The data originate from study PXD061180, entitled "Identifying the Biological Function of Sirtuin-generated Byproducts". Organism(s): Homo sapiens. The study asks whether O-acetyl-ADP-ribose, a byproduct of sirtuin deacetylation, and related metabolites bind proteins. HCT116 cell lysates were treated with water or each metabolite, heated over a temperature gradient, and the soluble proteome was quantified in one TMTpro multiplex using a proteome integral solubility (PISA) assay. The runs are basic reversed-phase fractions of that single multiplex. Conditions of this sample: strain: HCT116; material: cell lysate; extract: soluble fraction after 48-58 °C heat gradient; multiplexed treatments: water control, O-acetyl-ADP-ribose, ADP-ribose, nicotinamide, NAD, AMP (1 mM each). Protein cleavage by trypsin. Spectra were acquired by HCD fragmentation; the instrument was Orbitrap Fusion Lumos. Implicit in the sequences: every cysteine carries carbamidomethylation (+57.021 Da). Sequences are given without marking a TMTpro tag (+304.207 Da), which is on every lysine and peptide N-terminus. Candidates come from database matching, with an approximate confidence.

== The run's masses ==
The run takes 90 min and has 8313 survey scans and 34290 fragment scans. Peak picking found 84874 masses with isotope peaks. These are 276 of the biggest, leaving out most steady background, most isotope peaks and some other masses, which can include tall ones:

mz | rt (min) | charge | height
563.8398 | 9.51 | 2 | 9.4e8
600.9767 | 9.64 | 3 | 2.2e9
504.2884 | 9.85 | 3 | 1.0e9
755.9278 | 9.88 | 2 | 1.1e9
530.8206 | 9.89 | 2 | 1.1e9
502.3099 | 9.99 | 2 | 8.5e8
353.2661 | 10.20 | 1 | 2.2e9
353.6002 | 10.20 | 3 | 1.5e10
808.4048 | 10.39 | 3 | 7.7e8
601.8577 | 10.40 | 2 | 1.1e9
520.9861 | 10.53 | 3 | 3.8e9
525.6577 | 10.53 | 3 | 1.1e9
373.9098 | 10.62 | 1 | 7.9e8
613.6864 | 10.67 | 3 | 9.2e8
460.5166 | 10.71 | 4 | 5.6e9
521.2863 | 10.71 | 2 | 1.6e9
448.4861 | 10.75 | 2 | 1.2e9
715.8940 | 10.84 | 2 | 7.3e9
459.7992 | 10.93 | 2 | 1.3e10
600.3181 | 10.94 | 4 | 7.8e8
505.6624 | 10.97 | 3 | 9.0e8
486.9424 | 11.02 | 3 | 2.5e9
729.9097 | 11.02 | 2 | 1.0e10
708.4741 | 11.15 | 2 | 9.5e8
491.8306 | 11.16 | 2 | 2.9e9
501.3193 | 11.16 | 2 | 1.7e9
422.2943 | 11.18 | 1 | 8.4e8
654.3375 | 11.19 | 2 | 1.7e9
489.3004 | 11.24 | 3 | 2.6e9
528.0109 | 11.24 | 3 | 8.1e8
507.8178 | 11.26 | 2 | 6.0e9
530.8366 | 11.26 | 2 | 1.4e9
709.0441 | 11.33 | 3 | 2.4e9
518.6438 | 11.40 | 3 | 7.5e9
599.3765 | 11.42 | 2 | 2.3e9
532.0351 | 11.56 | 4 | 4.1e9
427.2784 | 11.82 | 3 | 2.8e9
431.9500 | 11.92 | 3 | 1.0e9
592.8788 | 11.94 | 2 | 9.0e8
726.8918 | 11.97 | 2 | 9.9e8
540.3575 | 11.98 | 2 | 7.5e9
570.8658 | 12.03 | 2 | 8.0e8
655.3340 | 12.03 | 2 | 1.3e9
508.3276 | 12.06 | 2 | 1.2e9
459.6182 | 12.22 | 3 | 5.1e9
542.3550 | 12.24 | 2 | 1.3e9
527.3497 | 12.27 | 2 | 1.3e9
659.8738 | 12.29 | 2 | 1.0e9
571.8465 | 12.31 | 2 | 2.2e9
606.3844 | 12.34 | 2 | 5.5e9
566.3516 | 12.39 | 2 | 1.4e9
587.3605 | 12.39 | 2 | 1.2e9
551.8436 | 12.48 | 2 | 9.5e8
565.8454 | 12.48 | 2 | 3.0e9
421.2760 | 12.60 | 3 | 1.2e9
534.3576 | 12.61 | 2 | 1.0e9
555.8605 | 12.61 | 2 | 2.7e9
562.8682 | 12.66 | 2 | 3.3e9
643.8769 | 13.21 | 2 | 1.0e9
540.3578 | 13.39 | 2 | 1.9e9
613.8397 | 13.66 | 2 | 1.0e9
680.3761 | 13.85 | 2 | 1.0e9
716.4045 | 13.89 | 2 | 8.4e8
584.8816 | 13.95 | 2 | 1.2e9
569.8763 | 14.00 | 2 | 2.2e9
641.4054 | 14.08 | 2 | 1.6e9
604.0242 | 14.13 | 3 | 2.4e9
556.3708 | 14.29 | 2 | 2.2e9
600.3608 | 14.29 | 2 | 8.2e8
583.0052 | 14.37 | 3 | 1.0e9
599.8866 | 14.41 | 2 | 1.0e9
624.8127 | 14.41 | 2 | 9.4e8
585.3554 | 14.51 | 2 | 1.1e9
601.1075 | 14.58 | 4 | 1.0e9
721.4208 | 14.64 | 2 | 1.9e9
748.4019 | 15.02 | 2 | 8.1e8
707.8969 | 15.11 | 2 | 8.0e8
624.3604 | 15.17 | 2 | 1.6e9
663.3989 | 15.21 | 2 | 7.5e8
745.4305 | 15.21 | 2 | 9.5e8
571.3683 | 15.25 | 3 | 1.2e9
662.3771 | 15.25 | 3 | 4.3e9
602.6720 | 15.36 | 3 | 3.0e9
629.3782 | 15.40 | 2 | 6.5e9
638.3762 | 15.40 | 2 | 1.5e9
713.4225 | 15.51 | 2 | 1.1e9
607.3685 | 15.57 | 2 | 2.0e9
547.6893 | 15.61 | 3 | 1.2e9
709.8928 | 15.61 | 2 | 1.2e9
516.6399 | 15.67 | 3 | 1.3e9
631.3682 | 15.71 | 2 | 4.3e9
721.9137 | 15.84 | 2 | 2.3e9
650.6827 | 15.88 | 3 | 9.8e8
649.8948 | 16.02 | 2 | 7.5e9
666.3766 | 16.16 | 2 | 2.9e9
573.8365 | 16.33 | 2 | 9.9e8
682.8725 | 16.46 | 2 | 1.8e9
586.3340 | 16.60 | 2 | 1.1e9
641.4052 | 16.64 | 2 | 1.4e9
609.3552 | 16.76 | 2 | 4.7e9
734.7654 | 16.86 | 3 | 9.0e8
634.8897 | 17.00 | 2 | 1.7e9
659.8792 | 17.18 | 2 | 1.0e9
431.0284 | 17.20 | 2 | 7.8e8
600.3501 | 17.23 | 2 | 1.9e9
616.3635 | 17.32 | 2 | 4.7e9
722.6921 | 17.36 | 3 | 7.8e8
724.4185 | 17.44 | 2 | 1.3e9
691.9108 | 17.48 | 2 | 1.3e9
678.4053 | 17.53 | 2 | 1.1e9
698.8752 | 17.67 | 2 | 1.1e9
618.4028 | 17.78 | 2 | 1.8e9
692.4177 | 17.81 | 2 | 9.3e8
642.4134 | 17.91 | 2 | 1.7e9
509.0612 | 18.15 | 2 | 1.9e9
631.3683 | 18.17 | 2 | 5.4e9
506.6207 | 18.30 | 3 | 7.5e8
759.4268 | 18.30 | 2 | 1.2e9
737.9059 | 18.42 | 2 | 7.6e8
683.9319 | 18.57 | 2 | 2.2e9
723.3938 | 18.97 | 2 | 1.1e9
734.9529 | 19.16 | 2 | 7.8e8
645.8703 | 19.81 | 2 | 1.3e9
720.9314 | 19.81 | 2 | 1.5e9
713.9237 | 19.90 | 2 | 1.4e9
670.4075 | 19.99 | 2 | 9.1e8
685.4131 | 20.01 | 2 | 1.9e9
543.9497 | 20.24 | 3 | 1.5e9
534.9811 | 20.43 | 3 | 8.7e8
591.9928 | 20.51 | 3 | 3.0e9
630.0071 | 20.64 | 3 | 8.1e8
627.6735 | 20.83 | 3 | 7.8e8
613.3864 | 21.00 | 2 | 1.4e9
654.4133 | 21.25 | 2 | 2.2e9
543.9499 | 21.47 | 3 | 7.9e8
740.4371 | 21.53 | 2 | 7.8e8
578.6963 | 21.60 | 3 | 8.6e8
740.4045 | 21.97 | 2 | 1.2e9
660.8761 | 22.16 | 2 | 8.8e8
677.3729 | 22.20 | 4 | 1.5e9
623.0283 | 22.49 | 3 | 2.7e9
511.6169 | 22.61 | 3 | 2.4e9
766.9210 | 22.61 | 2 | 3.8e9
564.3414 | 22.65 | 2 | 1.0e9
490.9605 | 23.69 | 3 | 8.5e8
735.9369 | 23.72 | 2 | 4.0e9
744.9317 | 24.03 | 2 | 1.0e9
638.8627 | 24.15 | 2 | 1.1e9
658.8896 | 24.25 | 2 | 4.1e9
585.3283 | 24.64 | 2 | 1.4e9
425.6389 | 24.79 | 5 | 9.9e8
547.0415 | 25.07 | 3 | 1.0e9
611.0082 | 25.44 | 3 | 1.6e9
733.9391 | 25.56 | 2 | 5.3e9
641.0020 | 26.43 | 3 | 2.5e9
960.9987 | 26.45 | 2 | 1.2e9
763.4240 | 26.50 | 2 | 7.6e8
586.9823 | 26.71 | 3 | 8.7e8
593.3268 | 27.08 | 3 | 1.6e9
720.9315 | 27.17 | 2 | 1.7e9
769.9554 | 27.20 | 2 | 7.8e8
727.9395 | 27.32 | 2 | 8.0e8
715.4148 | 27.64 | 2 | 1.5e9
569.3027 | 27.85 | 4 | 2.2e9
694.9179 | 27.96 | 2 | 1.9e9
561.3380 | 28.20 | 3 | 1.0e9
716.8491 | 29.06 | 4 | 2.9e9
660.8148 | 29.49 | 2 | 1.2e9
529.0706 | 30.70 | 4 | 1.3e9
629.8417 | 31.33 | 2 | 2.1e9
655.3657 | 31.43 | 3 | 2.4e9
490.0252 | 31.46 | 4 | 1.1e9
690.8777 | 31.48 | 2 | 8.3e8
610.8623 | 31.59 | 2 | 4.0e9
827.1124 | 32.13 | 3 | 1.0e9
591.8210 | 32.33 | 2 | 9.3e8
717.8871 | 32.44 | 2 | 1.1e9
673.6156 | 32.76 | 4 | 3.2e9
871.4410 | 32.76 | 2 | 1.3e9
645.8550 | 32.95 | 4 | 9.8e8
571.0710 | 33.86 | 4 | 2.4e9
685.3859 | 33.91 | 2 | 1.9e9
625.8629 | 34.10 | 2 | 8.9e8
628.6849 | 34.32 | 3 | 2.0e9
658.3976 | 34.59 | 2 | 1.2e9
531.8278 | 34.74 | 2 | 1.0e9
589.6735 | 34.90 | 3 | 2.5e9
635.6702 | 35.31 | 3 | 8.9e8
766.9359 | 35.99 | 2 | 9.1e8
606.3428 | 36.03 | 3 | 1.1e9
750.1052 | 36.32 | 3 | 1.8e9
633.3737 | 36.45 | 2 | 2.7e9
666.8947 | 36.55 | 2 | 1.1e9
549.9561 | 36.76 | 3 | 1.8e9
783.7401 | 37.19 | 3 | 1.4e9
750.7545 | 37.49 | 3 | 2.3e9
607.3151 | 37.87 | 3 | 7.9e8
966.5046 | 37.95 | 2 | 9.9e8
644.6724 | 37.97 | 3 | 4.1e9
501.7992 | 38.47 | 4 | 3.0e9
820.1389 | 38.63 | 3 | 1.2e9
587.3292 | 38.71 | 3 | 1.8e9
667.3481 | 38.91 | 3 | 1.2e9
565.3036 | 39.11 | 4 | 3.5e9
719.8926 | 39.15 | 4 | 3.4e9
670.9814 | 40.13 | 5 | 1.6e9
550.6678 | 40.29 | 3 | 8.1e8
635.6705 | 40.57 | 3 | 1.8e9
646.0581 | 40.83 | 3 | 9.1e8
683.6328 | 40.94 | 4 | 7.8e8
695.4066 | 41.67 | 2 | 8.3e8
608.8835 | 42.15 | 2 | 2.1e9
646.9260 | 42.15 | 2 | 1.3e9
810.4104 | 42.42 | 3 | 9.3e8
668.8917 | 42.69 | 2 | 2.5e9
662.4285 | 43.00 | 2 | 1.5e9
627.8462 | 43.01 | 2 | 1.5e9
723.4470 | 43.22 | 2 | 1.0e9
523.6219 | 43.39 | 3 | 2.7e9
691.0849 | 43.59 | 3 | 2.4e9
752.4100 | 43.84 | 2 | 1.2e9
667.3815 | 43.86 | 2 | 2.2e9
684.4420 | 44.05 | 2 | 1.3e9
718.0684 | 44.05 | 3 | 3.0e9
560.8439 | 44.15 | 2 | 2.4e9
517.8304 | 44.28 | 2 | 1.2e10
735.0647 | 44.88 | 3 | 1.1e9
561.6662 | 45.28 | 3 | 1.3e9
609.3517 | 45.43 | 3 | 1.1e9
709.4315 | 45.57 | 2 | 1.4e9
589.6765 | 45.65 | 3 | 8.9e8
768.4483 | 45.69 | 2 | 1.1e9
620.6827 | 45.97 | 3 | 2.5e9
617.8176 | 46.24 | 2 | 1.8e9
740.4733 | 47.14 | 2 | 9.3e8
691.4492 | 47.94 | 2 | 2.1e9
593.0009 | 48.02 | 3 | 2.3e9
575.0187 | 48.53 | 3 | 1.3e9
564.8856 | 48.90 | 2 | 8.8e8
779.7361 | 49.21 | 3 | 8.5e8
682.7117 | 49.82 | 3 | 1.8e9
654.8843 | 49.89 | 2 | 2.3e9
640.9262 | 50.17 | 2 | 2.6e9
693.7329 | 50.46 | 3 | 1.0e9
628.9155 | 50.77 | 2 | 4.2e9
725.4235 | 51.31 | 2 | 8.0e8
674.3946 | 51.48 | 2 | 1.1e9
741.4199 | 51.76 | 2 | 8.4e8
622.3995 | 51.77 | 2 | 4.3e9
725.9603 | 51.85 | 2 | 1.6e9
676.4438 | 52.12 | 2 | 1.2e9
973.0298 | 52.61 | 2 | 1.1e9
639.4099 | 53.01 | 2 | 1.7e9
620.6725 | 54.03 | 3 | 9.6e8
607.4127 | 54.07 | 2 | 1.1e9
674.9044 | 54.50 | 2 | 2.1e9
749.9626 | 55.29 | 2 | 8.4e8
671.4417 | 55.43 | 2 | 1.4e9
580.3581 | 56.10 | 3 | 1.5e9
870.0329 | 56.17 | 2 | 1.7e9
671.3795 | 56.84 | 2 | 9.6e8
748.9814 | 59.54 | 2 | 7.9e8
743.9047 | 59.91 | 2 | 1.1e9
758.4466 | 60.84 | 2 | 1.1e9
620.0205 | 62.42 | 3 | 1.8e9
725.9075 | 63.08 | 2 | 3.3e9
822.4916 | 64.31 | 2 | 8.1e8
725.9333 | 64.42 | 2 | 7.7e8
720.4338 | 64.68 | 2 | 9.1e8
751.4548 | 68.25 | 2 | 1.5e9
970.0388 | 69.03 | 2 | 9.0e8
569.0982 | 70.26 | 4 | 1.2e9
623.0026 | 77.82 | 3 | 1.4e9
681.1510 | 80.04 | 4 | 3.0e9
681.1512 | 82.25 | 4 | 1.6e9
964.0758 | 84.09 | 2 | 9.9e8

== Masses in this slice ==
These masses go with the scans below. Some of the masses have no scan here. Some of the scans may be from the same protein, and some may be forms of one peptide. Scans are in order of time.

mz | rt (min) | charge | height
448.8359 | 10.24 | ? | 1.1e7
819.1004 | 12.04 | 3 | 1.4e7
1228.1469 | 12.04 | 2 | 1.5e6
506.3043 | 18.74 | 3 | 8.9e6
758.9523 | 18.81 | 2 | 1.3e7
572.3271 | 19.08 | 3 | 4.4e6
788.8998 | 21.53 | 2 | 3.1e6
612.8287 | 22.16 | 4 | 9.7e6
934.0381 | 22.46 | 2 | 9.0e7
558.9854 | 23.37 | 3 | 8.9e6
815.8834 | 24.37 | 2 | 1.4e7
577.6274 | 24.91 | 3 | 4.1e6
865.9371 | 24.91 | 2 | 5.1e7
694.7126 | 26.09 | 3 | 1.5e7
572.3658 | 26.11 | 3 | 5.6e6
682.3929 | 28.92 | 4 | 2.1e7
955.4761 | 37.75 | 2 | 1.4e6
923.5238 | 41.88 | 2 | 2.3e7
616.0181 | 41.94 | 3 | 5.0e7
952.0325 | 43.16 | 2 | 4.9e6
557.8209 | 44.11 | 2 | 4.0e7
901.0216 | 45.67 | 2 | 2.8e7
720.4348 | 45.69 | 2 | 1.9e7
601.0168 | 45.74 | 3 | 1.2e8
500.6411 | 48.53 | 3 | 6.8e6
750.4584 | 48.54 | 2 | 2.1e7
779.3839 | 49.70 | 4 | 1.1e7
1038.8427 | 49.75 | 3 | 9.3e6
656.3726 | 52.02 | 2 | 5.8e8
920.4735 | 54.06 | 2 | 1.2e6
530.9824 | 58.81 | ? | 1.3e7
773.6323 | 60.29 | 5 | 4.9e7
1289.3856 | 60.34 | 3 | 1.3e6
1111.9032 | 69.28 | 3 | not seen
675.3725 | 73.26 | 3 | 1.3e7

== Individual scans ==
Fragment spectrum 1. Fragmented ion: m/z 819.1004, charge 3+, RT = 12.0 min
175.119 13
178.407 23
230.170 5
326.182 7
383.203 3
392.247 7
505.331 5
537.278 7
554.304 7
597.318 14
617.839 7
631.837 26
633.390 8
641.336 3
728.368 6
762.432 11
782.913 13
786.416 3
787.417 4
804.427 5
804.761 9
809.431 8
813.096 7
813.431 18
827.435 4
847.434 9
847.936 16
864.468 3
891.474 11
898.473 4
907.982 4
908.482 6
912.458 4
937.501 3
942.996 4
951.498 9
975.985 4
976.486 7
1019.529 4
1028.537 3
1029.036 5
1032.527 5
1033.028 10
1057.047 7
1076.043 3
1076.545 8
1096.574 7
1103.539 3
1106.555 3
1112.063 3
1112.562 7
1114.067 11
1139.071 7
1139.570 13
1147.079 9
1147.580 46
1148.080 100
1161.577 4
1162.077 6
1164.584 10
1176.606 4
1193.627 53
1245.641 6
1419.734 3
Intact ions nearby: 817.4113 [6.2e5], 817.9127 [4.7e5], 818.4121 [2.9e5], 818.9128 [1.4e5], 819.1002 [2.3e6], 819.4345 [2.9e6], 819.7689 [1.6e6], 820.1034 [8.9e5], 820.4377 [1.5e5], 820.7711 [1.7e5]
Top candidate: SLQEEQSRPPTAVSSPGGPAR (confidence 0.99)
From: Kanadaptin (SLC4A1AP, Q9BWU0)
Ion assignments:
y(1) 175.119
y(3)-NH3 326.182
y(4)-NH3 383.203
b(1) 392.247
b(2) 505.331
y(6)-NH3 537.278
y(6) 554.304
y(13)^2 597.318
b(8)^2 631.837
b(3) 633.390
y(7) 641.336
y(8) 728.368
b(4) 762.432
y(16)^2 782.913
y(9)-H2O 809.431
p-H2O^3 813.096
p-NH3^3 813.431
y(9) 827.435
y(17)^2 847.434
y(17)^2 M+1 847.936
b(13)^2 864.468
b(5) 891.474
y(10) 898.473
b(14)^2 907.982
b(14)^2 M+1 908.482
b(15)^2 951.498
y(19)^2 975.985
y(19)^2 M+1 976.486
b(6) 1019.529
b(17)^2 1028.537
b(17)^2 M+1 1029.036
y(20)^2 1032.527
y(20)^2 M+1 1033.028
b(18)^2 1057.047
y(12) 1096.574
b(7) 1106.555
y(13)-NH3 1176.606
y(13) 1193.627
b(8)-NH3 1245.641
y(15)-NH3 1419.734

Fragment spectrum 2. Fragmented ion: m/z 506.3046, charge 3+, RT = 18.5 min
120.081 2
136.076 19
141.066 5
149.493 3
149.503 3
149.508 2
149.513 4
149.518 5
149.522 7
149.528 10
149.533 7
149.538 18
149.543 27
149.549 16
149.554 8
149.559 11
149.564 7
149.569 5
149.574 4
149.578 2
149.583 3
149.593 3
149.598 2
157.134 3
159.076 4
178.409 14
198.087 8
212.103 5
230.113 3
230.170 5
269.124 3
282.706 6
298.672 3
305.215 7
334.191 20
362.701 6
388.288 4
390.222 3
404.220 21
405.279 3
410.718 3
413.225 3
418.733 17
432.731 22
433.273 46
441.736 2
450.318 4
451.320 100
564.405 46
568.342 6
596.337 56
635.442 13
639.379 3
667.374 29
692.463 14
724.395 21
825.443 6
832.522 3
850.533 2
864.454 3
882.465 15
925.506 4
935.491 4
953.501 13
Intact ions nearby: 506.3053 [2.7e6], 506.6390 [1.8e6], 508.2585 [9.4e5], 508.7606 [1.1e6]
Top candidate: QYAGTGALK (confidence 0.99)
From: Phosphatidylinositol-3-phosphatase SAC1 (SACM1L, Q9NTJ5)
Ion assignments:
immonium Y 136.076
internal GT-H2O 141.066
internal GT 159.076
internal AGT-H2O 212.103
internal AGT 230.113
y(2)^2 282.706
intact tag 305.215
a(1) 405.279
b(1) 433.273
y(1) 451.320
y(2) 564.405
a(2) 568.342
b(2) 596.337
y(3) 635.442
a(3) 639.379
b(3) 667.374
y(4) 692.463
b(4) 724.395
b(5) 825.443
y(6)-H2O 832.522
y(6) 850.533
b(6)-H2O 864.454
b(6) 882.465
a(7) 925.506
b(7)-H2O 935.491
b(7) 953.501

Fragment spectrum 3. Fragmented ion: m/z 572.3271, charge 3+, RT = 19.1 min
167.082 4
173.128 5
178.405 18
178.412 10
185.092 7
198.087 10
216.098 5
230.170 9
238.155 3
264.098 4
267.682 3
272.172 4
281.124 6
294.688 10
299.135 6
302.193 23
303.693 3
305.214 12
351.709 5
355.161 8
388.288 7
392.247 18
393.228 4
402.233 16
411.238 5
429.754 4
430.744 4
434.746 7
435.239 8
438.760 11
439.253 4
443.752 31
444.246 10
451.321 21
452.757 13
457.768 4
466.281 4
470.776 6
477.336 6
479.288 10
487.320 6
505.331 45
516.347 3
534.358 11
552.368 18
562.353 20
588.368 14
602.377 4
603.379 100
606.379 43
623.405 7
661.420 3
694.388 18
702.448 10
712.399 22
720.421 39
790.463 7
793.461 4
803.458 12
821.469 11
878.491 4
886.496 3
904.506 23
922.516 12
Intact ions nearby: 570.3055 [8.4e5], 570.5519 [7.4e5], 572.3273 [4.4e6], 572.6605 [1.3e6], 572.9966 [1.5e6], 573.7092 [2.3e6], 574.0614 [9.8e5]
Top candidate: SITNTT(-18.01)VCTK (confidence 0.80) or SITNT(-18.01)TVCTK (confidence 0.10)
Positional isomers that this scan does not fully resolve.
From: Splicing factor 1 (SF1, Q15637)
Ion assignments, taking the likeliest candidate:
internal TT(-18.01)-H2O 167.082
internal TT(-18.01) 185.092
internal TN-H2O 198.087
internal TN 216.098
y(2)-H2O^2 267.682
internal NTT(-18.01)-H2O 281.124
internal NTT(-18.01) 299.135
intact tag 305.214
b(1) 392.247
y(1) 451.321
a(2) 477.336
b(2)-H2O 487.320
b(2) 505.331
y(2)-H2O 534.358
y(2) 552.368
b(3)-H2O 588.368
b(3) 606.379
y(3)-H2O 694.388
y(3) 712.399
b(4) 720.421
y(4)-H2O 793.461
b(5)-H2O 803.458
b(5) 821.469
b(6)-H2O 886.496
b(6) 904.506

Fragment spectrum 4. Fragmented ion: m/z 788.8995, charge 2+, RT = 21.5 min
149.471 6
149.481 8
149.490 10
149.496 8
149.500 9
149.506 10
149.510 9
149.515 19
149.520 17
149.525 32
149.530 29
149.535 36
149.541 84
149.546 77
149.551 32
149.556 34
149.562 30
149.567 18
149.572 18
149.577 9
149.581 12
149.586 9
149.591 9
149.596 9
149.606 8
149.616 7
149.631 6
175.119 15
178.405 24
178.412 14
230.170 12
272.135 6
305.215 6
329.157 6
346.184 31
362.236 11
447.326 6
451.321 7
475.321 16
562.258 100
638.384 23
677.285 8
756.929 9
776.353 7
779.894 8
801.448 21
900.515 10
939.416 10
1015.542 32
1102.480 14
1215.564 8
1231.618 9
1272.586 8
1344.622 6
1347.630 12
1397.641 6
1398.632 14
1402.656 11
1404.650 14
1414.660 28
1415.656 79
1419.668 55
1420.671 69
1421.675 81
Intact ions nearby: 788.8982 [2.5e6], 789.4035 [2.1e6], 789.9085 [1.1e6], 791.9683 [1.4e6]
Top candidate: GLYYVDSEGNR (confidence 0.99)
From: Proteasome subunit beta type-5 (PSMB5, P28074)
Ion assignments:
y(1) 175.119
y(2)-NH3 272.135
intact tag 305.215
y(3)-NH3 329.157
y(3) 346.184
b(1) 362.236
a(2) 447.326
b(2) 475.321
y(5) 562.258
b(3) 638.384
y(6) 677.285
y(7) 776.353
p-H2O^2 779.894
b(4) 801.448
b(5) 900.515
y(8) 939.416
b(6) 1015.542
y(9) 1102.480
y(10) 1215.564
b(8) 1231.618

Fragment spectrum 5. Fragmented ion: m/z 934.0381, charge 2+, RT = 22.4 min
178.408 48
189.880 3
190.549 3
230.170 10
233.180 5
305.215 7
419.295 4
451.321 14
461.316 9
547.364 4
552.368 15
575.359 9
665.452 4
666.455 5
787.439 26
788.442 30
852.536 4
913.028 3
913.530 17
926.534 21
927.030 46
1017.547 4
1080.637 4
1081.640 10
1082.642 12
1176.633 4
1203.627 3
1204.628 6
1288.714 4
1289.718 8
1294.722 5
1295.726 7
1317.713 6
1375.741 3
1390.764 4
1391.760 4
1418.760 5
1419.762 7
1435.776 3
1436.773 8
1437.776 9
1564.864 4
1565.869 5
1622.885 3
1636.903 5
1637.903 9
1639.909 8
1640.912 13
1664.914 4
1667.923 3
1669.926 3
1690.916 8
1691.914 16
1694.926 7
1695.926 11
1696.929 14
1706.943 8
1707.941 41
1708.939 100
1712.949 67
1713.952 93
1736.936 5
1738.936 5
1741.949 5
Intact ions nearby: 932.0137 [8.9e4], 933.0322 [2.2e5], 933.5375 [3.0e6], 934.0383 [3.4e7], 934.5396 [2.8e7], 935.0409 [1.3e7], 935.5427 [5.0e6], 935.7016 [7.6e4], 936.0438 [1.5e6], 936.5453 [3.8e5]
Top candidate: RNPDTQWITK (confidence 0.75)
From: Large ribosomal subunit protein eL15 (RPL15, P61313), if the peptide is right
Ion assignments:
intact tag 305.215
y(1) 451.321
b(1) 461.316
a(2) 547.364
y(2) 552.368
b(2) 575.359
y(3) 665.452
b(4) 787.439
y(6) 1080.637

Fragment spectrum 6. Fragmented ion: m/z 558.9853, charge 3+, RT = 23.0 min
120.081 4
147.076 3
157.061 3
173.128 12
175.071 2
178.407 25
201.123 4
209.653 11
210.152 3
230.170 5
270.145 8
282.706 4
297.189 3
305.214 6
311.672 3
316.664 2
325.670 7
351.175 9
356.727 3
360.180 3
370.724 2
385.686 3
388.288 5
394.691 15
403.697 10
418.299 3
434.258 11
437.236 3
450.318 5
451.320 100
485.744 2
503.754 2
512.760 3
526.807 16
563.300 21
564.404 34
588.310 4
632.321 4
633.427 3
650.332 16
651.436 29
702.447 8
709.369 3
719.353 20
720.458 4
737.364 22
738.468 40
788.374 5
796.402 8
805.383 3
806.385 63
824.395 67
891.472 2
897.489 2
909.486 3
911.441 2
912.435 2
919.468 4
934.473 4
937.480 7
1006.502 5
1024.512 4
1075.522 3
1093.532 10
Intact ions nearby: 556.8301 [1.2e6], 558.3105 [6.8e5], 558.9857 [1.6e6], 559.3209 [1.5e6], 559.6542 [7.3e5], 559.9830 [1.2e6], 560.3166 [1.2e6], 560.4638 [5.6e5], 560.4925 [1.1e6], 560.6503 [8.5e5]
Top candidate: EESSSISSLK (confidence 0.99)
From: TATA element modulatory factor (TMF1, P82094)
Ion assignments:
internal SS-CO 147.076
internal SS-H2O 157.061
internal SI-CO 173.128
internal SS 175.071
internal SI 201.123
y(2)^2 282.706
intact tag 305.214
b(1) 434.258
y(1) 451.320
b(2) 563.300
y(2) 564.404
b(3)-H2O 632.321
y(3)-H2O 633.427
b(3) 650.332
y(3) 651.436
a(4) 709.369
b(4)-H2O 719.353
y(4)-H2O 720.458
b(4) 737.364
y(4) 738.468
a(5) 796.402
b(5)-H2O 806.385
b(5) 824.395
a(6) 909.486
b(6)-H2O 919.468
b(6) 937.480
b(7)-H2O 1006.502
b(7) 1024.512
b(8)-H2O 1093.532

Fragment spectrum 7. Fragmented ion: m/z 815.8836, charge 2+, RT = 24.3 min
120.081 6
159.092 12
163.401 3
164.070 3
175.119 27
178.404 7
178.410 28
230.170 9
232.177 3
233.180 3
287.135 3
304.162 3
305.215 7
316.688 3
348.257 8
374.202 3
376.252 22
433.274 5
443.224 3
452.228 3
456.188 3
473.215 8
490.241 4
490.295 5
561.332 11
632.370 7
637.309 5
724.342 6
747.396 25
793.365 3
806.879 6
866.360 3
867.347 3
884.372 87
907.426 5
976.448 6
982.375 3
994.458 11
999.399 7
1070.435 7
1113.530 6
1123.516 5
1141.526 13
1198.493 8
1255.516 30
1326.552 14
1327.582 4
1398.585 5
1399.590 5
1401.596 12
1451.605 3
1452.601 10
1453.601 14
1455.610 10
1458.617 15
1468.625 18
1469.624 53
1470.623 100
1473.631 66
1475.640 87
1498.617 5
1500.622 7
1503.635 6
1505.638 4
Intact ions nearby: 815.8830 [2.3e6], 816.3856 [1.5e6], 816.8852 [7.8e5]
Top candidate: AGGAADCSFWER (confidence 0.99)
From: Proteasome subunit beta type-5 (PSMB5, P28074)
Ion assignments:
immonium F 120.081
immonium W 159.092
y(1) 175.119
y(2)-NH3 287.135
y(2) 304.162
intact tag 305.215
a(1) 348.257
b(1) 376.252
b(2) 433.274
y(3)-NH3 473.215
y(3) 490.241
b(3) 490.295
b(4) 561.332
b(5) 632.370
y(4) 637.309
y(5) 724.342
b(6) 747.396
p-H2O^2 806.879
y(6)-H2O 866.360
y(6)-NH3 867.347
y(6) 884.372
b(7) 907.426
b(8)-H2O 976.448
y(7)-NH3 982.375
b(8) 994.458
y(7) 999.399
y(8) 1070.435
a(9) 1113.530
b(9)-H2O 1123.516
b(9) 1141.526
y(10) 1198.493
y(11) 1255.516

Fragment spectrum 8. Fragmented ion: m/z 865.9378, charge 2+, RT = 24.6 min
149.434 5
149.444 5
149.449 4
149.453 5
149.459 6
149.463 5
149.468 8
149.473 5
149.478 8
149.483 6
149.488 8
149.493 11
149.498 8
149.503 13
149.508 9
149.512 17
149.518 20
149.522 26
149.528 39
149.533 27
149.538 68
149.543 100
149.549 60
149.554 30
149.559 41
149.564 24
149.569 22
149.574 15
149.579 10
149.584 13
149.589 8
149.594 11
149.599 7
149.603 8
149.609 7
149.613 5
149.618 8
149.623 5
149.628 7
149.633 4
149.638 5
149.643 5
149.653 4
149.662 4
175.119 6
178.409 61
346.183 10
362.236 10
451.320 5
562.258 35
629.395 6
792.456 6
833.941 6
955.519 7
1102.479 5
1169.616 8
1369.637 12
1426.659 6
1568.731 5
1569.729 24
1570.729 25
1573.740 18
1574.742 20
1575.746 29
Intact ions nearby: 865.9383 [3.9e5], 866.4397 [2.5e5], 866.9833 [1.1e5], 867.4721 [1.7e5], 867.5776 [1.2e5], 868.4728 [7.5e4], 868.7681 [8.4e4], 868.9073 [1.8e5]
Relative to scan 4, the neutral mass is about 154.08 Da heavier. The peaks in common include that scan's b(1), y(1), y(3), y(5) and y(9). Moved by the same mass: that scan's b(2) to 629.395 (b(4) here), b(3) to 792.456 (b(5) here), b(4) to 955.519 (b(6) here), b(6) to 1169.616 (b(8) here), y(10) to 1369.637 (y(12) here).
Top candidate: GPGLYYVDSEGNR (confidence 0.90)
From: Proteasome subunit beta type-5 (PSMB5, P28074)
Ion assignments:
y(1) 175.119
y(3) 346.183
b(1) 362.236
y(5) 562.258
b(4) 629.395
b(5) 792.456
b(6) 955.519
y(9) 1102.479
b(8) 1169.616
y(12) 1369.637

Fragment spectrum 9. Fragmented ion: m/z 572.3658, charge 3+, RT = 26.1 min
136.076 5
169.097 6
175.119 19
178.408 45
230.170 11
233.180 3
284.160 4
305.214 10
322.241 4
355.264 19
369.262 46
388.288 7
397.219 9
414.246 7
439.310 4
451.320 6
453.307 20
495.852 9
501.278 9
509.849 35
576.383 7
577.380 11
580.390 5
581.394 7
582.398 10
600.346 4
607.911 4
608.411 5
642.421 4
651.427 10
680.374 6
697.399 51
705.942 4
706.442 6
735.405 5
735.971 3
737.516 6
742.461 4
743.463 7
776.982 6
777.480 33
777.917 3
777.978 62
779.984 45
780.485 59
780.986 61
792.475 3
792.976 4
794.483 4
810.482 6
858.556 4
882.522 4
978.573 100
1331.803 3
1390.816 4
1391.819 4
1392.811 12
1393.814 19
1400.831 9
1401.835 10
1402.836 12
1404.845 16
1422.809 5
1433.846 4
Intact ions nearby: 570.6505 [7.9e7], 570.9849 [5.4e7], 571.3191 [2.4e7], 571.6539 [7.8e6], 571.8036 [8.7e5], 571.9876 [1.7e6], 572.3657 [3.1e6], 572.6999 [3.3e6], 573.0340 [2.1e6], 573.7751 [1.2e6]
Top candidate: KPALPVSPAAR (confidence 0.99)
From: Kanadaptin (SLC4A1AP, Q9BWU0)
Ion assignments:
y(1) 175.119
internal PVS 284.160
intact tag 305.214
b(1)^2 369.262
y(4)-NH3 397.219
y(4) 414.246
b(3)^2 453.307
y(5) 501.278
b(4)^2 509.849
y(6) 600.346
b(6)^2 607.911
b(6)^2 M+1 608.411
b(7)-H2O^2 642.421
b(7)^2 651.427
y(7)-NH3 680.374
y(7) 697.399
b(1) 737.516
y(8)-H2O 792.475
y(8) 810.482
y(10) 978.573

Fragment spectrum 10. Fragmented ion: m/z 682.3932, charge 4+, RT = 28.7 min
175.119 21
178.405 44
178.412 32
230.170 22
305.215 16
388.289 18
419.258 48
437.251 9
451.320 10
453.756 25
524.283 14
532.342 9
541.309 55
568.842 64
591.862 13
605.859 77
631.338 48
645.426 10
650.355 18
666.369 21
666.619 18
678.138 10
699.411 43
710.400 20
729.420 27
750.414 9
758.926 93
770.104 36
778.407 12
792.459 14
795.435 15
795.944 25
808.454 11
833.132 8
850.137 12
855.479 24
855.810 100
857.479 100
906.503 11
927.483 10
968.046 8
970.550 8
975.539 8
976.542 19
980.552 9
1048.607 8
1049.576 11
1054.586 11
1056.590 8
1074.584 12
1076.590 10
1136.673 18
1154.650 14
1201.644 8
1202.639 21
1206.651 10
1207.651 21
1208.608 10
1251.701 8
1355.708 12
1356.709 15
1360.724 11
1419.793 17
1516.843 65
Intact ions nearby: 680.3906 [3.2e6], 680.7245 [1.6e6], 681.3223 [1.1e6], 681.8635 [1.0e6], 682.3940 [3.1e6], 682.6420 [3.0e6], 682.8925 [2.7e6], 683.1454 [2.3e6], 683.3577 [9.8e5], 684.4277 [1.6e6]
Top candidate: NPDFKPPADYKPPATR (confidence 0.99)
From: Splicing factor 1 (SF1, Q15637)
Ion assignments:
y(1) 175.119
intact tag 305.215
b(1) 419.258
y(5)-NH3 524.283
y(5) 541.309
y(7)^2 568.842
b(5)^2 605.859
b(3) 631.338
p-NH3^4 678.138
y(13)^3 699.411
y(10)^2 710.400
b(11)^3 729.420
y(11)-NH3^2 750.414
y(11)^2 758.926
y(15)^3 770.104
b(4) 778.407
internal PDFK 792.459
b(9)^2 795.944
internal DYKP 808.454
internal PPADYK 976.542
y(13)^2 1048.607
y(7) 1136.673
y(15)^2 1154.650
y(8) 1251.701
y(10) 1419.793
y(11) 1516.843

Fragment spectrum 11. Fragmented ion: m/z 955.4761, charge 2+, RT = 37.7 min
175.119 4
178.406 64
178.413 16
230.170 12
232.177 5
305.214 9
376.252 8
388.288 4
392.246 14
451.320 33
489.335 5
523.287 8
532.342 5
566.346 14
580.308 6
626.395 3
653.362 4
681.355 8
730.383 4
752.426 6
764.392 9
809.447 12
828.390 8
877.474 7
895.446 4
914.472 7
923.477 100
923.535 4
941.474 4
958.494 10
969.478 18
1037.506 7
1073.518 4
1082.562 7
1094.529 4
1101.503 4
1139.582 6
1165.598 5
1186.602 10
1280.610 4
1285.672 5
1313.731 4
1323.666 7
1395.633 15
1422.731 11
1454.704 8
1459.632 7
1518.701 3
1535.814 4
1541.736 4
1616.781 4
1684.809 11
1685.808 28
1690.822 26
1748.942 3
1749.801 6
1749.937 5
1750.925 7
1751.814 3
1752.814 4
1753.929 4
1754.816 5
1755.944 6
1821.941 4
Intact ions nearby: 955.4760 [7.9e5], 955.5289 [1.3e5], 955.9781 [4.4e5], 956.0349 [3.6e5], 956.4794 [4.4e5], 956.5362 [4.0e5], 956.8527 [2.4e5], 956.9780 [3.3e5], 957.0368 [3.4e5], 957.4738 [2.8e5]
Top candidate: SMGTM(+15.99)ICGWDK (confidence 0.99)
From: Proteasome subunit beta type-5 (PSMB5, P28074)
Ion assignments:
intact tag 305.214
b(1) 392.246
y(1) 451.320
b(2) 523.287
y(2) 566.346
b(3) 580.308
a(4) 653.362
b(4) 681.355
y(3) 752.426
b(5)-CH4SO 764.392
y(4) 809.447
b(5) 828.390
b(6)-CH4SO 877.474
p-CH4SO^2 923.477
b(6) 941.474
y(5) 969.478
b(7)-CH4SO 1037.506
a(7) 1073.518
y(6) 1082.562
b(8)-CH4SO 1094.529
b(7) 1101.503
y(7)-CH4SO 1165.598
b(9)-CH4SO 1280.610
y(9)-CH4SO 1323.666
b(10)-CH4SO 1395.633
y(10)-CH4SO 1454.704
b(10) 1459.632
y(10) 1518.701

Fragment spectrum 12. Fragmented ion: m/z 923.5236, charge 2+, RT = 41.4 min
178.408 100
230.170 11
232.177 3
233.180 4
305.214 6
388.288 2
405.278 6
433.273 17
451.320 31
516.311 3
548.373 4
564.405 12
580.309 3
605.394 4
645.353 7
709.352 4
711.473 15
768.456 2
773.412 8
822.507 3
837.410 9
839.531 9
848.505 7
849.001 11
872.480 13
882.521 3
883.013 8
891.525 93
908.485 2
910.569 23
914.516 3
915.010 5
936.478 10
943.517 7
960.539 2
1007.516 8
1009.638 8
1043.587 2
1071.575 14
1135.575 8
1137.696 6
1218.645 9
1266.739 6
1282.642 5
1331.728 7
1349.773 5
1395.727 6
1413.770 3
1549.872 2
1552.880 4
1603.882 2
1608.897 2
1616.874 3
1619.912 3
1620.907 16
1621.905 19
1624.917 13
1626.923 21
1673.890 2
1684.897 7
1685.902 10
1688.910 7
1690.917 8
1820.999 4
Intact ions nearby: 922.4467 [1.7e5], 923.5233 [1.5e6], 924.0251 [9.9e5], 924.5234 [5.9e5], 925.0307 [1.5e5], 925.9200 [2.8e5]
Top candidate: QM(+15.99)EQVAQFLK (confidence 0.99)
From: Transgelin (TAGLN, Q01995)
Ion assignments:
intact tag 305.214
a(1) 405.278
b(1) 433.273
y(1) 451.320
b(2)-CH4SO 516.311
y(2) 564.405
b(2) 580.309
b(3)-CH4SO 645.353
b(3) 709.352
y(3) 711.473
b(4)-CH4SO 773.412
y(4)-NH3 822.507
b(4) 837.410
y(4) 839.531
b(5)-CH4SO 872.480
p-CH4SO^2 891.525
a(5) 908.485
y(5) 910.569
p-H2O^2 914.516
p-NH3^2 915.010
b(5) 936.478
b(6)-CH4SO 943.517
b(6) 1007.516
y(6) 1009.638
b(7)-CH4SO 1071.575
b(7) 1135.575
y(7) 1137.696
b(8)-CH4SO 1218.645
y(8) 1266.739
b(8) 1282.642
b(9)-CH4SO 1331.728
y(9)-CH4SO 1349.773
b(9) 1395.727
y(9) 1413.770

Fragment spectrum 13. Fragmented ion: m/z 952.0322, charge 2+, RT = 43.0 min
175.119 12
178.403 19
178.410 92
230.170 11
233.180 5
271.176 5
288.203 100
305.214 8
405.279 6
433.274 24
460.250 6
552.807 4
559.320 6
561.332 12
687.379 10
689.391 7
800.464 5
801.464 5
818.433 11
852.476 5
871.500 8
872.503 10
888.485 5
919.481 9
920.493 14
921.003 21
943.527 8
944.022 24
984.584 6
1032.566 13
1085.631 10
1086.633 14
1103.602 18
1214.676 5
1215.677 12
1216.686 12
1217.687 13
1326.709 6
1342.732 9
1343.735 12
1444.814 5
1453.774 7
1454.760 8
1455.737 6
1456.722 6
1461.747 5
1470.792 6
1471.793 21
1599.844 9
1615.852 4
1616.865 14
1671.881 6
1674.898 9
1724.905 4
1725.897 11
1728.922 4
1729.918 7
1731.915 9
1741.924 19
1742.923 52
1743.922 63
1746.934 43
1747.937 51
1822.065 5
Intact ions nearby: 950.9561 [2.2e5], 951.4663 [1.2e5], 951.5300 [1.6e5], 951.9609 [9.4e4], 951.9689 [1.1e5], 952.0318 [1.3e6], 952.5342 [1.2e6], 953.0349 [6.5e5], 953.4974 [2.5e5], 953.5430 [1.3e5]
Top candidate: QQQETLAIQVGDLR (confidence 0.99)
From: TATA element modulatory factor (TMF1, P82094)
Ion assignments:
y(1) 175.119
y(2)-NH3 271.176
y(2) 288.203
intact tag 305.214
a(1) 405.279
b(1) 433.274
y(4) 460.250
y(5) 559.320
b(2) 561.332
y(6) 687.379
b(3) 689.391
y(7) 800.464
b(4) 818.433
y(8) 871.500
b(5) 919.481
p-NH3^2 943.527
y(9) 984.584
b(6) 1032.566
y(10) 1085.631
b(7) 1103.602
y(11) 1214.676
b(8) 1216.686
b(8) M+1 1217.687
y(12) 1342.732
y(12) M+1 1343.735
y(13)-NH3 1453.774
y(13) 1470.792
b(12) 1615.852

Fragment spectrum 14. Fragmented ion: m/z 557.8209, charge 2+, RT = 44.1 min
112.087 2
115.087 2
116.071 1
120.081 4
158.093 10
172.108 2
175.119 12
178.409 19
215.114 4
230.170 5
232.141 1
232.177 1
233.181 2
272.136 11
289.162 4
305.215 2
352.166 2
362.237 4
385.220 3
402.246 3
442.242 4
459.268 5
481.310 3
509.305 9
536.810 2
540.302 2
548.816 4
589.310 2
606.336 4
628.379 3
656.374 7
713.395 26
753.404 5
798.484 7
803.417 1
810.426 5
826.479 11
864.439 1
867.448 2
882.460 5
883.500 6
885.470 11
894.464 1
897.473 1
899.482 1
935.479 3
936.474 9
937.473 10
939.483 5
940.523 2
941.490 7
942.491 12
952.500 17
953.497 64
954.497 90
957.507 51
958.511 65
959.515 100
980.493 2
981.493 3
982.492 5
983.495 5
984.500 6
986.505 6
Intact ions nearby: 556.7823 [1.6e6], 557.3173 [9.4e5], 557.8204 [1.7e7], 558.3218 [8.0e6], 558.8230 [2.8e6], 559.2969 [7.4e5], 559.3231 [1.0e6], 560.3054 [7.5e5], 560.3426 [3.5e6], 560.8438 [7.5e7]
Top candidate: GFFGLGGR (confidence 0.99)
From: Proteasome subunit beta type-5 (PSMB5, P28074)
Ion assignments:
immonium R-NH3 112.087
immonium F 120.081
y(1)-NH3 158.093
y(1) 175.119
y(2)-NH3 215.114
y(2) 232.141
y(3)-NH3 272.136
y(3) 289.162
intact tag 305.215
internal FFG 352.166
b(1) 362.237
y(4)-NH3 385.220
y(4) 402.246
y(5)-NH3 442.242
y(5) 459.268
a(2) 481.310
b(2) 509.305
p-H2O^2 548.816
y(6)-NH3 589.310
y(6) 606.336
a(3) 628.379
b(3) 656.374
b(4) 713.395
y(7) 753.404
a(5) 798.484
b(5) 826.479
b(6) 883.500
b(7) 940.523

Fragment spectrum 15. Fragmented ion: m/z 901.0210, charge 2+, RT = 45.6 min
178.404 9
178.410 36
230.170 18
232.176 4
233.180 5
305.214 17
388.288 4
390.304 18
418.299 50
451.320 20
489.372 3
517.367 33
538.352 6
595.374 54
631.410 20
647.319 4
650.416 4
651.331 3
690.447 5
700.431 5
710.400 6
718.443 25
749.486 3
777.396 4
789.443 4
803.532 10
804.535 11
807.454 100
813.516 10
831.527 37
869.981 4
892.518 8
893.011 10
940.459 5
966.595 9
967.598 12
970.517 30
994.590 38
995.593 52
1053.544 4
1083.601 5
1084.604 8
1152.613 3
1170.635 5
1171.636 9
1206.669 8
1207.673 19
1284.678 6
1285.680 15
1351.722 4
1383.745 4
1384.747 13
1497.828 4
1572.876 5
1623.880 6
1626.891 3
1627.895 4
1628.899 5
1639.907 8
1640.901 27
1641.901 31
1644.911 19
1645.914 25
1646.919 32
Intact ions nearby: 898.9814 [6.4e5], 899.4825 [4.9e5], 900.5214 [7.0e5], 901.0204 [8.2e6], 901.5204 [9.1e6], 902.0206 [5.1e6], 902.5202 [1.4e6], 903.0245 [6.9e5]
Top candidate: LVNSLYPDGSK (confidence 0.99)
From: Transgelin (TAGLN, Q01995)
Ion assignments:
intact tag 305.214
a(1) 390.304
b(1) 418.299
y(1) 451.320
a(2) 489.372
b(2) 517.367
y(2) 538.352
y(3) 595.374
b(3) 631.410
a(4) 690.447
b(4)-H2O 700.431
y(4) 710.400
b(4) 718.443
y(5)-H2O 789.443
a(5) 803.532
a(5) M+1 804.535
y(5) 807.454
b(5)-H2O 813.516
b(5) 831.527
a(6) 966.595
y(6) 970.517
b(6) 994.590
y(7) 1083.601
y(8)-H2O 1152.613
y(8) 1170.635
b(8) 1206.669
y(9) 1284.678
y(10) 1383.745

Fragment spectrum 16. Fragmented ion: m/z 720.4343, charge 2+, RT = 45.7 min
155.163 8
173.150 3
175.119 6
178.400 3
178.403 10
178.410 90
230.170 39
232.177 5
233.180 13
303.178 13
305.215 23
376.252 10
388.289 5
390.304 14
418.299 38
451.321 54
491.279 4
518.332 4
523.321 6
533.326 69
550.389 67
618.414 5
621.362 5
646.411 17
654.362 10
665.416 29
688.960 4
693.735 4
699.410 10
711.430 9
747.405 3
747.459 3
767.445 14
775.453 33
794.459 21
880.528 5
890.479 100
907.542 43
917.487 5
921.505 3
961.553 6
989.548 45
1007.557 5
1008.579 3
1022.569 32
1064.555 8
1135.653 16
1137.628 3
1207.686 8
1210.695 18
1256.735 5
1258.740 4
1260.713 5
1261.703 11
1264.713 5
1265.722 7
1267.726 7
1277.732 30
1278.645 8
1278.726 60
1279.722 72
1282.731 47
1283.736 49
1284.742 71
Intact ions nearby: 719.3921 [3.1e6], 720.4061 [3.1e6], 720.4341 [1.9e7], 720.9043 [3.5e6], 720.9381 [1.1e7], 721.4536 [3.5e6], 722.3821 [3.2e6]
Top candidate: LDLEDVK (confidence 0.99)
From: TATA element modulatory factor (TMF1, P82094)
Ion assignments:
intact tag 305.215
a(1) 390.304
b(1) 418.299
y(1) 451.321
b(2) 533.326
y(2) 550.389
a(3) 618.414
b(3) 646.411
y(3) 665.416
p-H2O^2 711.430
a(4) 747.459
b(4) 775.453
y(4) 794.459
b(5) 890.479
y(5) 907.542
a(6) 961.553
b(6) 989.548
y(6) 1022.569

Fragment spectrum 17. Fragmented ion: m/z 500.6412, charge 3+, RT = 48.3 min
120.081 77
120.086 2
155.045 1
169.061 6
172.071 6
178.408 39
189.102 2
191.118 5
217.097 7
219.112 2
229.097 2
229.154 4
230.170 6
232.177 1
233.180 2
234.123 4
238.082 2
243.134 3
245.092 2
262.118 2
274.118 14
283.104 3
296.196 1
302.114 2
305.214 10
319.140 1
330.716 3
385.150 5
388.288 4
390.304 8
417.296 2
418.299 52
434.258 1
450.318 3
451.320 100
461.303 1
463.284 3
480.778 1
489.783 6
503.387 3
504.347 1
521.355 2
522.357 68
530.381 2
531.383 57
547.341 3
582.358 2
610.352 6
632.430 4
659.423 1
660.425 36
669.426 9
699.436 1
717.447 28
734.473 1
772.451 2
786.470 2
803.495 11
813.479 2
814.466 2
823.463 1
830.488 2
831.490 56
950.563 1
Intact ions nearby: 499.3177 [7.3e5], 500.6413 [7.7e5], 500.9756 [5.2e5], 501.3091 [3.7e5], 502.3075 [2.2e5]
Top candidate: LLEGNFAK (confidence 0.99)
From: mRNA-capping enzyme (RNGTT, O60942)
Ion assignments:
immonium F 120.081
internal GN 172.071
internal FA-CO 191.118
internal FA 219.112
internal NF-CO 234.123
internal LE 243.134
internal NF 262.118
intact tag 305.214
internal GNF 319.140
a(1) 390.304
b(1) 418.299
y(1) 451.320
a(2) 503.387
y(2)-H2O 504.347
y(2) 522.357
b(2) 531.383
a(3) 632.430
b(3) 660.425
y(3) 669.426
b(4)-H2O 699.436
b(4) 717.447
a(5) 803.495
b(5)-H2O 813.479
b(5)-NH3 814.466
y(5)-NH3 823.463
b(5) 831.490

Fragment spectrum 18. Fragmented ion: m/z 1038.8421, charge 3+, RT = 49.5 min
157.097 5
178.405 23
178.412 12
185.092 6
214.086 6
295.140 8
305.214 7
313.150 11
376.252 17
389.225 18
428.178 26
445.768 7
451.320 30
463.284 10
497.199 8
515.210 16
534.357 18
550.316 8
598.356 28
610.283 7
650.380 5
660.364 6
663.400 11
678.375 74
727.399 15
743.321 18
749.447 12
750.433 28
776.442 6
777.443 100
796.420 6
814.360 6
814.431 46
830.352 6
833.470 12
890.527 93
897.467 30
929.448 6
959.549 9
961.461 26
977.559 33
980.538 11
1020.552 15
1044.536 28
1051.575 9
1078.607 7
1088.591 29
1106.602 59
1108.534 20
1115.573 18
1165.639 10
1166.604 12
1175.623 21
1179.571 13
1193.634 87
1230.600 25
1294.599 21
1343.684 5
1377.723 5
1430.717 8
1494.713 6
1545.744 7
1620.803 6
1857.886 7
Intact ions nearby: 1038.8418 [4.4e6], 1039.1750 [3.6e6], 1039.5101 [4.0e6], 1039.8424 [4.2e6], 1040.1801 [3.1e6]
Top candidate: ASSQVLSESPSQDSLDAFM(+15.99)SEM(+15.99)K (confidence 0.99)
From: Kanadaptin (SLC4A1AP, Q9BWU0)
Ion assignments:
internal SP-CO 157.097
internal SP 185.092
internal PSQ-H2O 295.140
intact tag 305.214
internal PSQ 313.150
b(1) 376.252
internal PSQD 428.178
y(1) 451.320
b(2) 463.284
internal PSQDS 515.210
y(2)-CH4SO 534.357
b(3) 550.316
y(2) 598.356
a(4) 650.380
b(4)-H2O 660.364
y(3)-CH4SO 663.400
b(4) 678.375
y(3) 727.399
a(5) 749.447
y(4)-CH4SO 750.433
b(5) 777.443
y(4)-H2O 796.420
y(4) 814.431
b(6) 890.527
y(5)-CH4SO 897.467
b(7)-H2O 959.549
y(5) 961.461
b(7) 977.559
y(6)-CH4SO 1044.536
a(8) 1078.607
b(8)-H2O 1088.591
b(8) 1106.602
y(6) 1108.534
y(7)-CH4SO 1115.573
a(9) 1165.639
b(9)-H2O 1175.623
y(7) 1179.571
b(9) 1193.634
y(8)-CH4SO 1230.600
y(8) 1294.599
y(9)-CH4SO 1343.684
b(11) 1377.723
y(10)-CH4SO 1430.717
y(10) 1494.713
y(11)-CH4SO 1545.744
b(13) 1620.803
y(14)-CH4SO 1857.886

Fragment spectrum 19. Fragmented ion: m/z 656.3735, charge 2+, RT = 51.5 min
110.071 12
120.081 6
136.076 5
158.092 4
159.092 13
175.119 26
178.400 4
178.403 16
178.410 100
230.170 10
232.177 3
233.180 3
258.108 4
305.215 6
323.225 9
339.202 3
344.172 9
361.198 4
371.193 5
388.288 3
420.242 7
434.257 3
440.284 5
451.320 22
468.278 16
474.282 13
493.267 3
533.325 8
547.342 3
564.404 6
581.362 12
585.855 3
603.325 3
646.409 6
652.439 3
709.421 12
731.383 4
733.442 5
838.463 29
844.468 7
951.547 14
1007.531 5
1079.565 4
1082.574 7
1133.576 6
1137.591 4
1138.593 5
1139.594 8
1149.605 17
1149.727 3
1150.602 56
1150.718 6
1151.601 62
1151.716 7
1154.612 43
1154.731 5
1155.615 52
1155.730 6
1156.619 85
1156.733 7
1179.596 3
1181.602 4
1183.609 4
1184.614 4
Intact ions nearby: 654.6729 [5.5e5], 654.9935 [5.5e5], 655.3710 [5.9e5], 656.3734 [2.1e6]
Top candidate: YIQELWR (confidence 0.99)
From: Large ribosomal subunit protein eL15 (RPL15, P61313)
Ion assignments:
immonium Y 136.076
y(1)-NH3 158.092
immonium W 159.092
y(1) 175.119
intact tag 305.215
y(2)-NH3 344.172
y(2) 361.198
internal IQE 371.193
a(1) 440.284
b(1) 468.278
y(3) 474.282
b(2) 581.362
y(4) 603.325
b(3) 709.421
y(5) 731.383
b(4) 838.463
y(6) 844.468
b(5) 951.547

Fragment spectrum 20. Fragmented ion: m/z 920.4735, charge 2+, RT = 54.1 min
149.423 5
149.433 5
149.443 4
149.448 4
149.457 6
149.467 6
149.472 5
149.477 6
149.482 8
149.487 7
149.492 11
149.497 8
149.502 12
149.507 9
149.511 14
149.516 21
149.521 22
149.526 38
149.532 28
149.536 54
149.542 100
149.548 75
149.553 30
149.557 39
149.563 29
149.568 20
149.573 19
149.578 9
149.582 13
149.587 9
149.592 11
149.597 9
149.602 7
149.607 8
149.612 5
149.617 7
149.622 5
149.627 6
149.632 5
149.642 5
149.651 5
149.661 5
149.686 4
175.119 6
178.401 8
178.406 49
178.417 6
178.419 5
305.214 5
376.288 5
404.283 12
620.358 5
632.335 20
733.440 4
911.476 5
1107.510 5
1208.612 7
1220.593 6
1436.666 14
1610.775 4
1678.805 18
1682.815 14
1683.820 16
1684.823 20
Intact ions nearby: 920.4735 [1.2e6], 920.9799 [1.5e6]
Top candidate: VSELSLCDLAGSER (confidence 0.90)
From: Kinesin-like protein KIF20B (KIF20B, Q96Q89)
Ion assignments:
y(1) 175.119
intact tag 305.214
a(1) 376.288
b(1) 404.283
b(3) 620.358
y(6) 632.335
b(4) 733.440
p-H2O^2 911.476
y(10) 1107.510
b(8) 1208.612
y(11) 1220.593
y(13) 1436.666

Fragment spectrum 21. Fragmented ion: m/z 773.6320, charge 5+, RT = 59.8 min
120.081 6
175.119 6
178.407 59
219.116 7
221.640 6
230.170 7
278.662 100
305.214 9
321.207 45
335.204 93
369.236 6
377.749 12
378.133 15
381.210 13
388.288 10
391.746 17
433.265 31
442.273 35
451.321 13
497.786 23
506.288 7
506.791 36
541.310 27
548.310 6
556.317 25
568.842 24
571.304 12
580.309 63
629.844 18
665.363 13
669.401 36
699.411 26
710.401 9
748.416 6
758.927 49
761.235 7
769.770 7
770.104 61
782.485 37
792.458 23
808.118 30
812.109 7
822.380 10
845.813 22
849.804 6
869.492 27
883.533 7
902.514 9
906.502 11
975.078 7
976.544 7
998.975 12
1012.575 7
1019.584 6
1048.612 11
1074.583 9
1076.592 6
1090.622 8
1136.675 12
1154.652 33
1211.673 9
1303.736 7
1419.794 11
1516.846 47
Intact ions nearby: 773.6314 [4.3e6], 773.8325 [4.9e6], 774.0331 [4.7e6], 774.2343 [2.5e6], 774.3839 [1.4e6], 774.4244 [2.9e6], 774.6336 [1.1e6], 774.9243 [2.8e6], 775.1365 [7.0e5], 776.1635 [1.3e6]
Against scan 10, the neutral mass is about 1137.58 Da heavier. Shared peaks include that scan's y(10), y(10)^2, y(11), y(11)^2, y(13)^2, y(13)^3, y(15)^2 and y(15)^3.
Top candidate: HNLITEM(+15.99)VALNPDFKPPADYKPPATR (confidence 0.99)
From: Splicing factor 1 (SF1, Q15637)
Ion assignments:
immonium F 120.081
y(1) 175.119
b(1)^2 221.640
b(2)^2 278.662
intact tag 305.214
b(3)^2 335.204
internal TEM(+15.99) 378.133
b(4)^2 391.746
b(5)-H2O^2 433.265
b(1) 442.273
b(6)-H2O^2 497.786
y(11)^3 506.288
b(6)^2 506.791
y(5) 541.310
b(2) 556.317
y(7)^2 568.842
b(7)-H2O^2 571.304
b(7)^2 580.309
b(8)^2 629.844
b(9)^2 665.363
b(3) 669.401
y(13)^3 699.411
y(10)^2 710.401
y(11)^2 758.927
y(15)^3 770.104
b(4) 782.485
internal PDFK 792.458
y(16)^3 808.118
y(17)^3 845.813
y(18)^3 869.492
b(5) 883.533
y(19)^3 902.514
y(12)^2 975.078
internal PPADYK 976.544
b(6) 1012.575
y(13)^2 1048.612
y(7) 1136.675
y(15)^2 1154.652
y(16)^2 1211.673
y(18)^2 1303.736
y(10) 1419.794
y(11) 1516.846

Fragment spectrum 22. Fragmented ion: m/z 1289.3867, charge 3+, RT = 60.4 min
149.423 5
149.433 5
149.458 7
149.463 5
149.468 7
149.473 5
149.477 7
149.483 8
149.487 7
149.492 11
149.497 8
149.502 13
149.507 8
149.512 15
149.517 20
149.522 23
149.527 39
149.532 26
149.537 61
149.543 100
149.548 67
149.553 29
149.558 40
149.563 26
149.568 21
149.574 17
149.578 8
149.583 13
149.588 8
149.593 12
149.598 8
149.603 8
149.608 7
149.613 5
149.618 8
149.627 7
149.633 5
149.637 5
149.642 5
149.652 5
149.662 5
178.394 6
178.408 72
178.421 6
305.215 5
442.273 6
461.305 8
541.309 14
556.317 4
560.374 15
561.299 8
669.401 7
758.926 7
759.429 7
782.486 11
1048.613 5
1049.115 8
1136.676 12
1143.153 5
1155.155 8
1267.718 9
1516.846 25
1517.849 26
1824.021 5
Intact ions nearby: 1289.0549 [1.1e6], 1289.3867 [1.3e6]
Top candidate: HNLITEM(+15.99)VALNPDFKPPADYKPPATR as its M+2 isotope (confidence 0.90)
From: Splicing factor 1 (SF1, Q15637)
Ion assignments:
intact tag 305.215
b(1) 442.273
y(5) 541.309
b(2) 556.317
b(3) 669.401
y(11)^2 758.926
y(11)^2 M+1 759.429
b(4) 782.486
y(13)^2 1048.613
y(13)^2 M+1 1049.115
y(7) 1136.676
y(11) 1516.846
y(11) M+1 1517.849

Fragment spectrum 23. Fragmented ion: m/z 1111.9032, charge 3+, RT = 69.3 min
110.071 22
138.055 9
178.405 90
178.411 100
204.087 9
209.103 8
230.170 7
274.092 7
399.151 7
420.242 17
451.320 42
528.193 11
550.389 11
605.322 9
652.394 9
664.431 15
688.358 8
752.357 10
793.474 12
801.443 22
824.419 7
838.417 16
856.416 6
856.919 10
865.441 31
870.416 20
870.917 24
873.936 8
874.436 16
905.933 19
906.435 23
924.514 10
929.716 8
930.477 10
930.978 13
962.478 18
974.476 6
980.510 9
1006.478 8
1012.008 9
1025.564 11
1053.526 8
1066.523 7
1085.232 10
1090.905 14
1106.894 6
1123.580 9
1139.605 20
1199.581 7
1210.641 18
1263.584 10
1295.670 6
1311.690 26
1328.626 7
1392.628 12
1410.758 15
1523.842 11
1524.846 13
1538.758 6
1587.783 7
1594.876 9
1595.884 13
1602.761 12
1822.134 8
Top candidate: DGQM(+15.99)LPGEDEPLHALVTANTMENVK (confidence 0.99)
From: Splicing factor 1 (SF1, Q15637)
Ion assignments:
immonium H 110.071
internal HA 209.103
internal PGED 399.151
b(1) 420.242
y(1) 451.320
internal PGEDE 528.193
y(2) 550.389
b(3) 605.322
y(3) 664.431
b(4)-CH4SO 688.358
b(4) 752.357
y(4) 793.474
b(5)-CH4SO 801.443
b(5) 865.441
b(13)^2 870.416
b(13)^2 M+1 870.917
b(14)^2 905.933
b(14)^2 M+1 906.435
y(5) 924.514
b(16)^2 1012.008
y(6) 1025.564
b(17)-H2O^2 1053.526
y(7) 1139.605
b(9)-CH4SO 1199.581
y(8) 1210.641
b(9) 1263.584
y(9) 1311.690
b(10)-CH4SO 1328.626
b(10) 1392.628
y(10) 1410.758
y(11) 1523.842
y(11) M+1 1524.846
b(12)-CH4SO 1538.758
y(12) 1594.876
y(12) M+1 1595.884
b(12) 1602.761

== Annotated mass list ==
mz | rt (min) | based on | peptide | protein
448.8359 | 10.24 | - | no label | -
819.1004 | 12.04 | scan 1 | SLQEEQSRPPTAVSSPGGPAR | SLC4A1AP
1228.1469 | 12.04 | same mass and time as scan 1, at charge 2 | SLQEEQSRPPTAVSSPGGPAR | SLC4A1AP
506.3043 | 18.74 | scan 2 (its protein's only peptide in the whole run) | QYAGTGALK | SACM1L (rests on one peptide)
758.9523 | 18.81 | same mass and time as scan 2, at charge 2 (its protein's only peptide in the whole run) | QYAGTGALK | SACM1L (rests on one peptide)
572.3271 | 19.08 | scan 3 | SITNTT(-18.01)VCTK (site uncertain) | SF1
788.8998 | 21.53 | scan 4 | GLYYVDSEGNR | PSMB5
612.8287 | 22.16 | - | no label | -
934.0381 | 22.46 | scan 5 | RNPDTQWITK (uncertain) | RPL15, if the peptide is right
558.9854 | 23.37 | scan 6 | EESSSISSLK | TMF1
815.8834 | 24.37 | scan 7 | AGGAADCSFWER | PSMB5
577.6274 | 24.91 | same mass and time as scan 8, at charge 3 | GPGLYYVDSEGNR | PSMB5
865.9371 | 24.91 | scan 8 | GPGLYYVDSEGNR | PSMB5
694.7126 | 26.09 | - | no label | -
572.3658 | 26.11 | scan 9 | KPALPVSPAAR | SLC4A1AP
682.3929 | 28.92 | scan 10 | NPDFKPPADYKPPATR | SF1
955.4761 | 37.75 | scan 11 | SMGTM(+15.99)ICGWDK | PSMB5
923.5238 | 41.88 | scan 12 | QM(+15.99)EQVAQFLK | TAGLN
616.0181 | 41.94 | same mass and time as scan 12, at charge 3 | QM(+15.99)EQVAQFLK | TAGLN
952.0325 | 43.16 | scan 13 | QQQETLAIQVGDLR | TMF1
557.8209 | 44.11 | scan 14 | GFFGLGGR | PSMB5
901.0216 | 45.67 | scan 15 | LVNSLYPDGSK | TAGLN
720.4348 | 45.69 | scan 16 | LDLEDVK | TMF1
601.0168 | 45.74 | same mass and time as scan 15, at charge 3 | LVNSLYPDGSK | TAGLN
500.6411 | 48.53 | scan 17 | LLEGNFAK | RNGTT
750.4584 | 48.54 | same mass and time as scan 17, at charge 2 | LLEGNFAK | RNGTT
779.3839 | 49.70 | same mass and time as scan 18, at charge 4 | ASSQVLSESPSQDSLDAFM(+15.99)SEM(+15.99)K | SLC4A1AP
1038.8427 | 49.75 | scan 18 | ASSQVLSESPSQDSLDAFM(+15.99)SEM(+15.99)K | SLC4A1AP
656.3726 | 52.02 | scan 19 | YIQELWR | RPL15
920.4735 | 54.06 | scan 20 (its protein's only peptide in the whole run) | VSELSLCDLAGSER | KIF20B (rests on one peptide)
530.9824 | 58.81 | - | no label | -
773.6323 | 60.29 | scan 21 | HNLITEM(+15.99)VALNPDFKPPADYKPPATR | SF1
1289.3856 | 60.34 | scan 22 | HNLITEM(+15.99)VALNPDFKPPADYKPPATR as its M+2 isotope | SF1
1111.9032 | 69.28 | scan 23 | DGQM(+15.99)LPGEDEPLHALVTANTMENVK | SF1
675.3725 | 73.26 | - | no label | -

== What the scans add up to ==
- Scans 1, 9 and 18: 3 peptides of Kanadaptin (SLC4A1AP, Q9BWU0). These scans cover residues 22-32, 76-96 and 468-490 of its 742 residues.
- Scans 3, 10, 21, 22 and 23: 4 peptides of Splicing factor 1 (SF1, Q15637). These scans cover residues 110-135, 192-216 and 272-281 of its 639 residues.
- Scans 4, 7, 8, 11 and 14: 5 peptides of Proteasome subunit beta type-5 (PSMB5, P28074). These scans cover residues 17-24, 105-116, 155-165 and 167-179 of its 263 residues.
- Scans 6, 13 and 16: 3 peptides of TATA element modulatory factor (TMF1, P82094). These scans cover residues 491-500, 709-722 and 1071-1077 of its 1093 residues.
- Scans 12 and 15: 2 peptides of Transgelin (TAGLN, Q01995). These scans cover residues 65-75 and 90-99 of its 201 residues.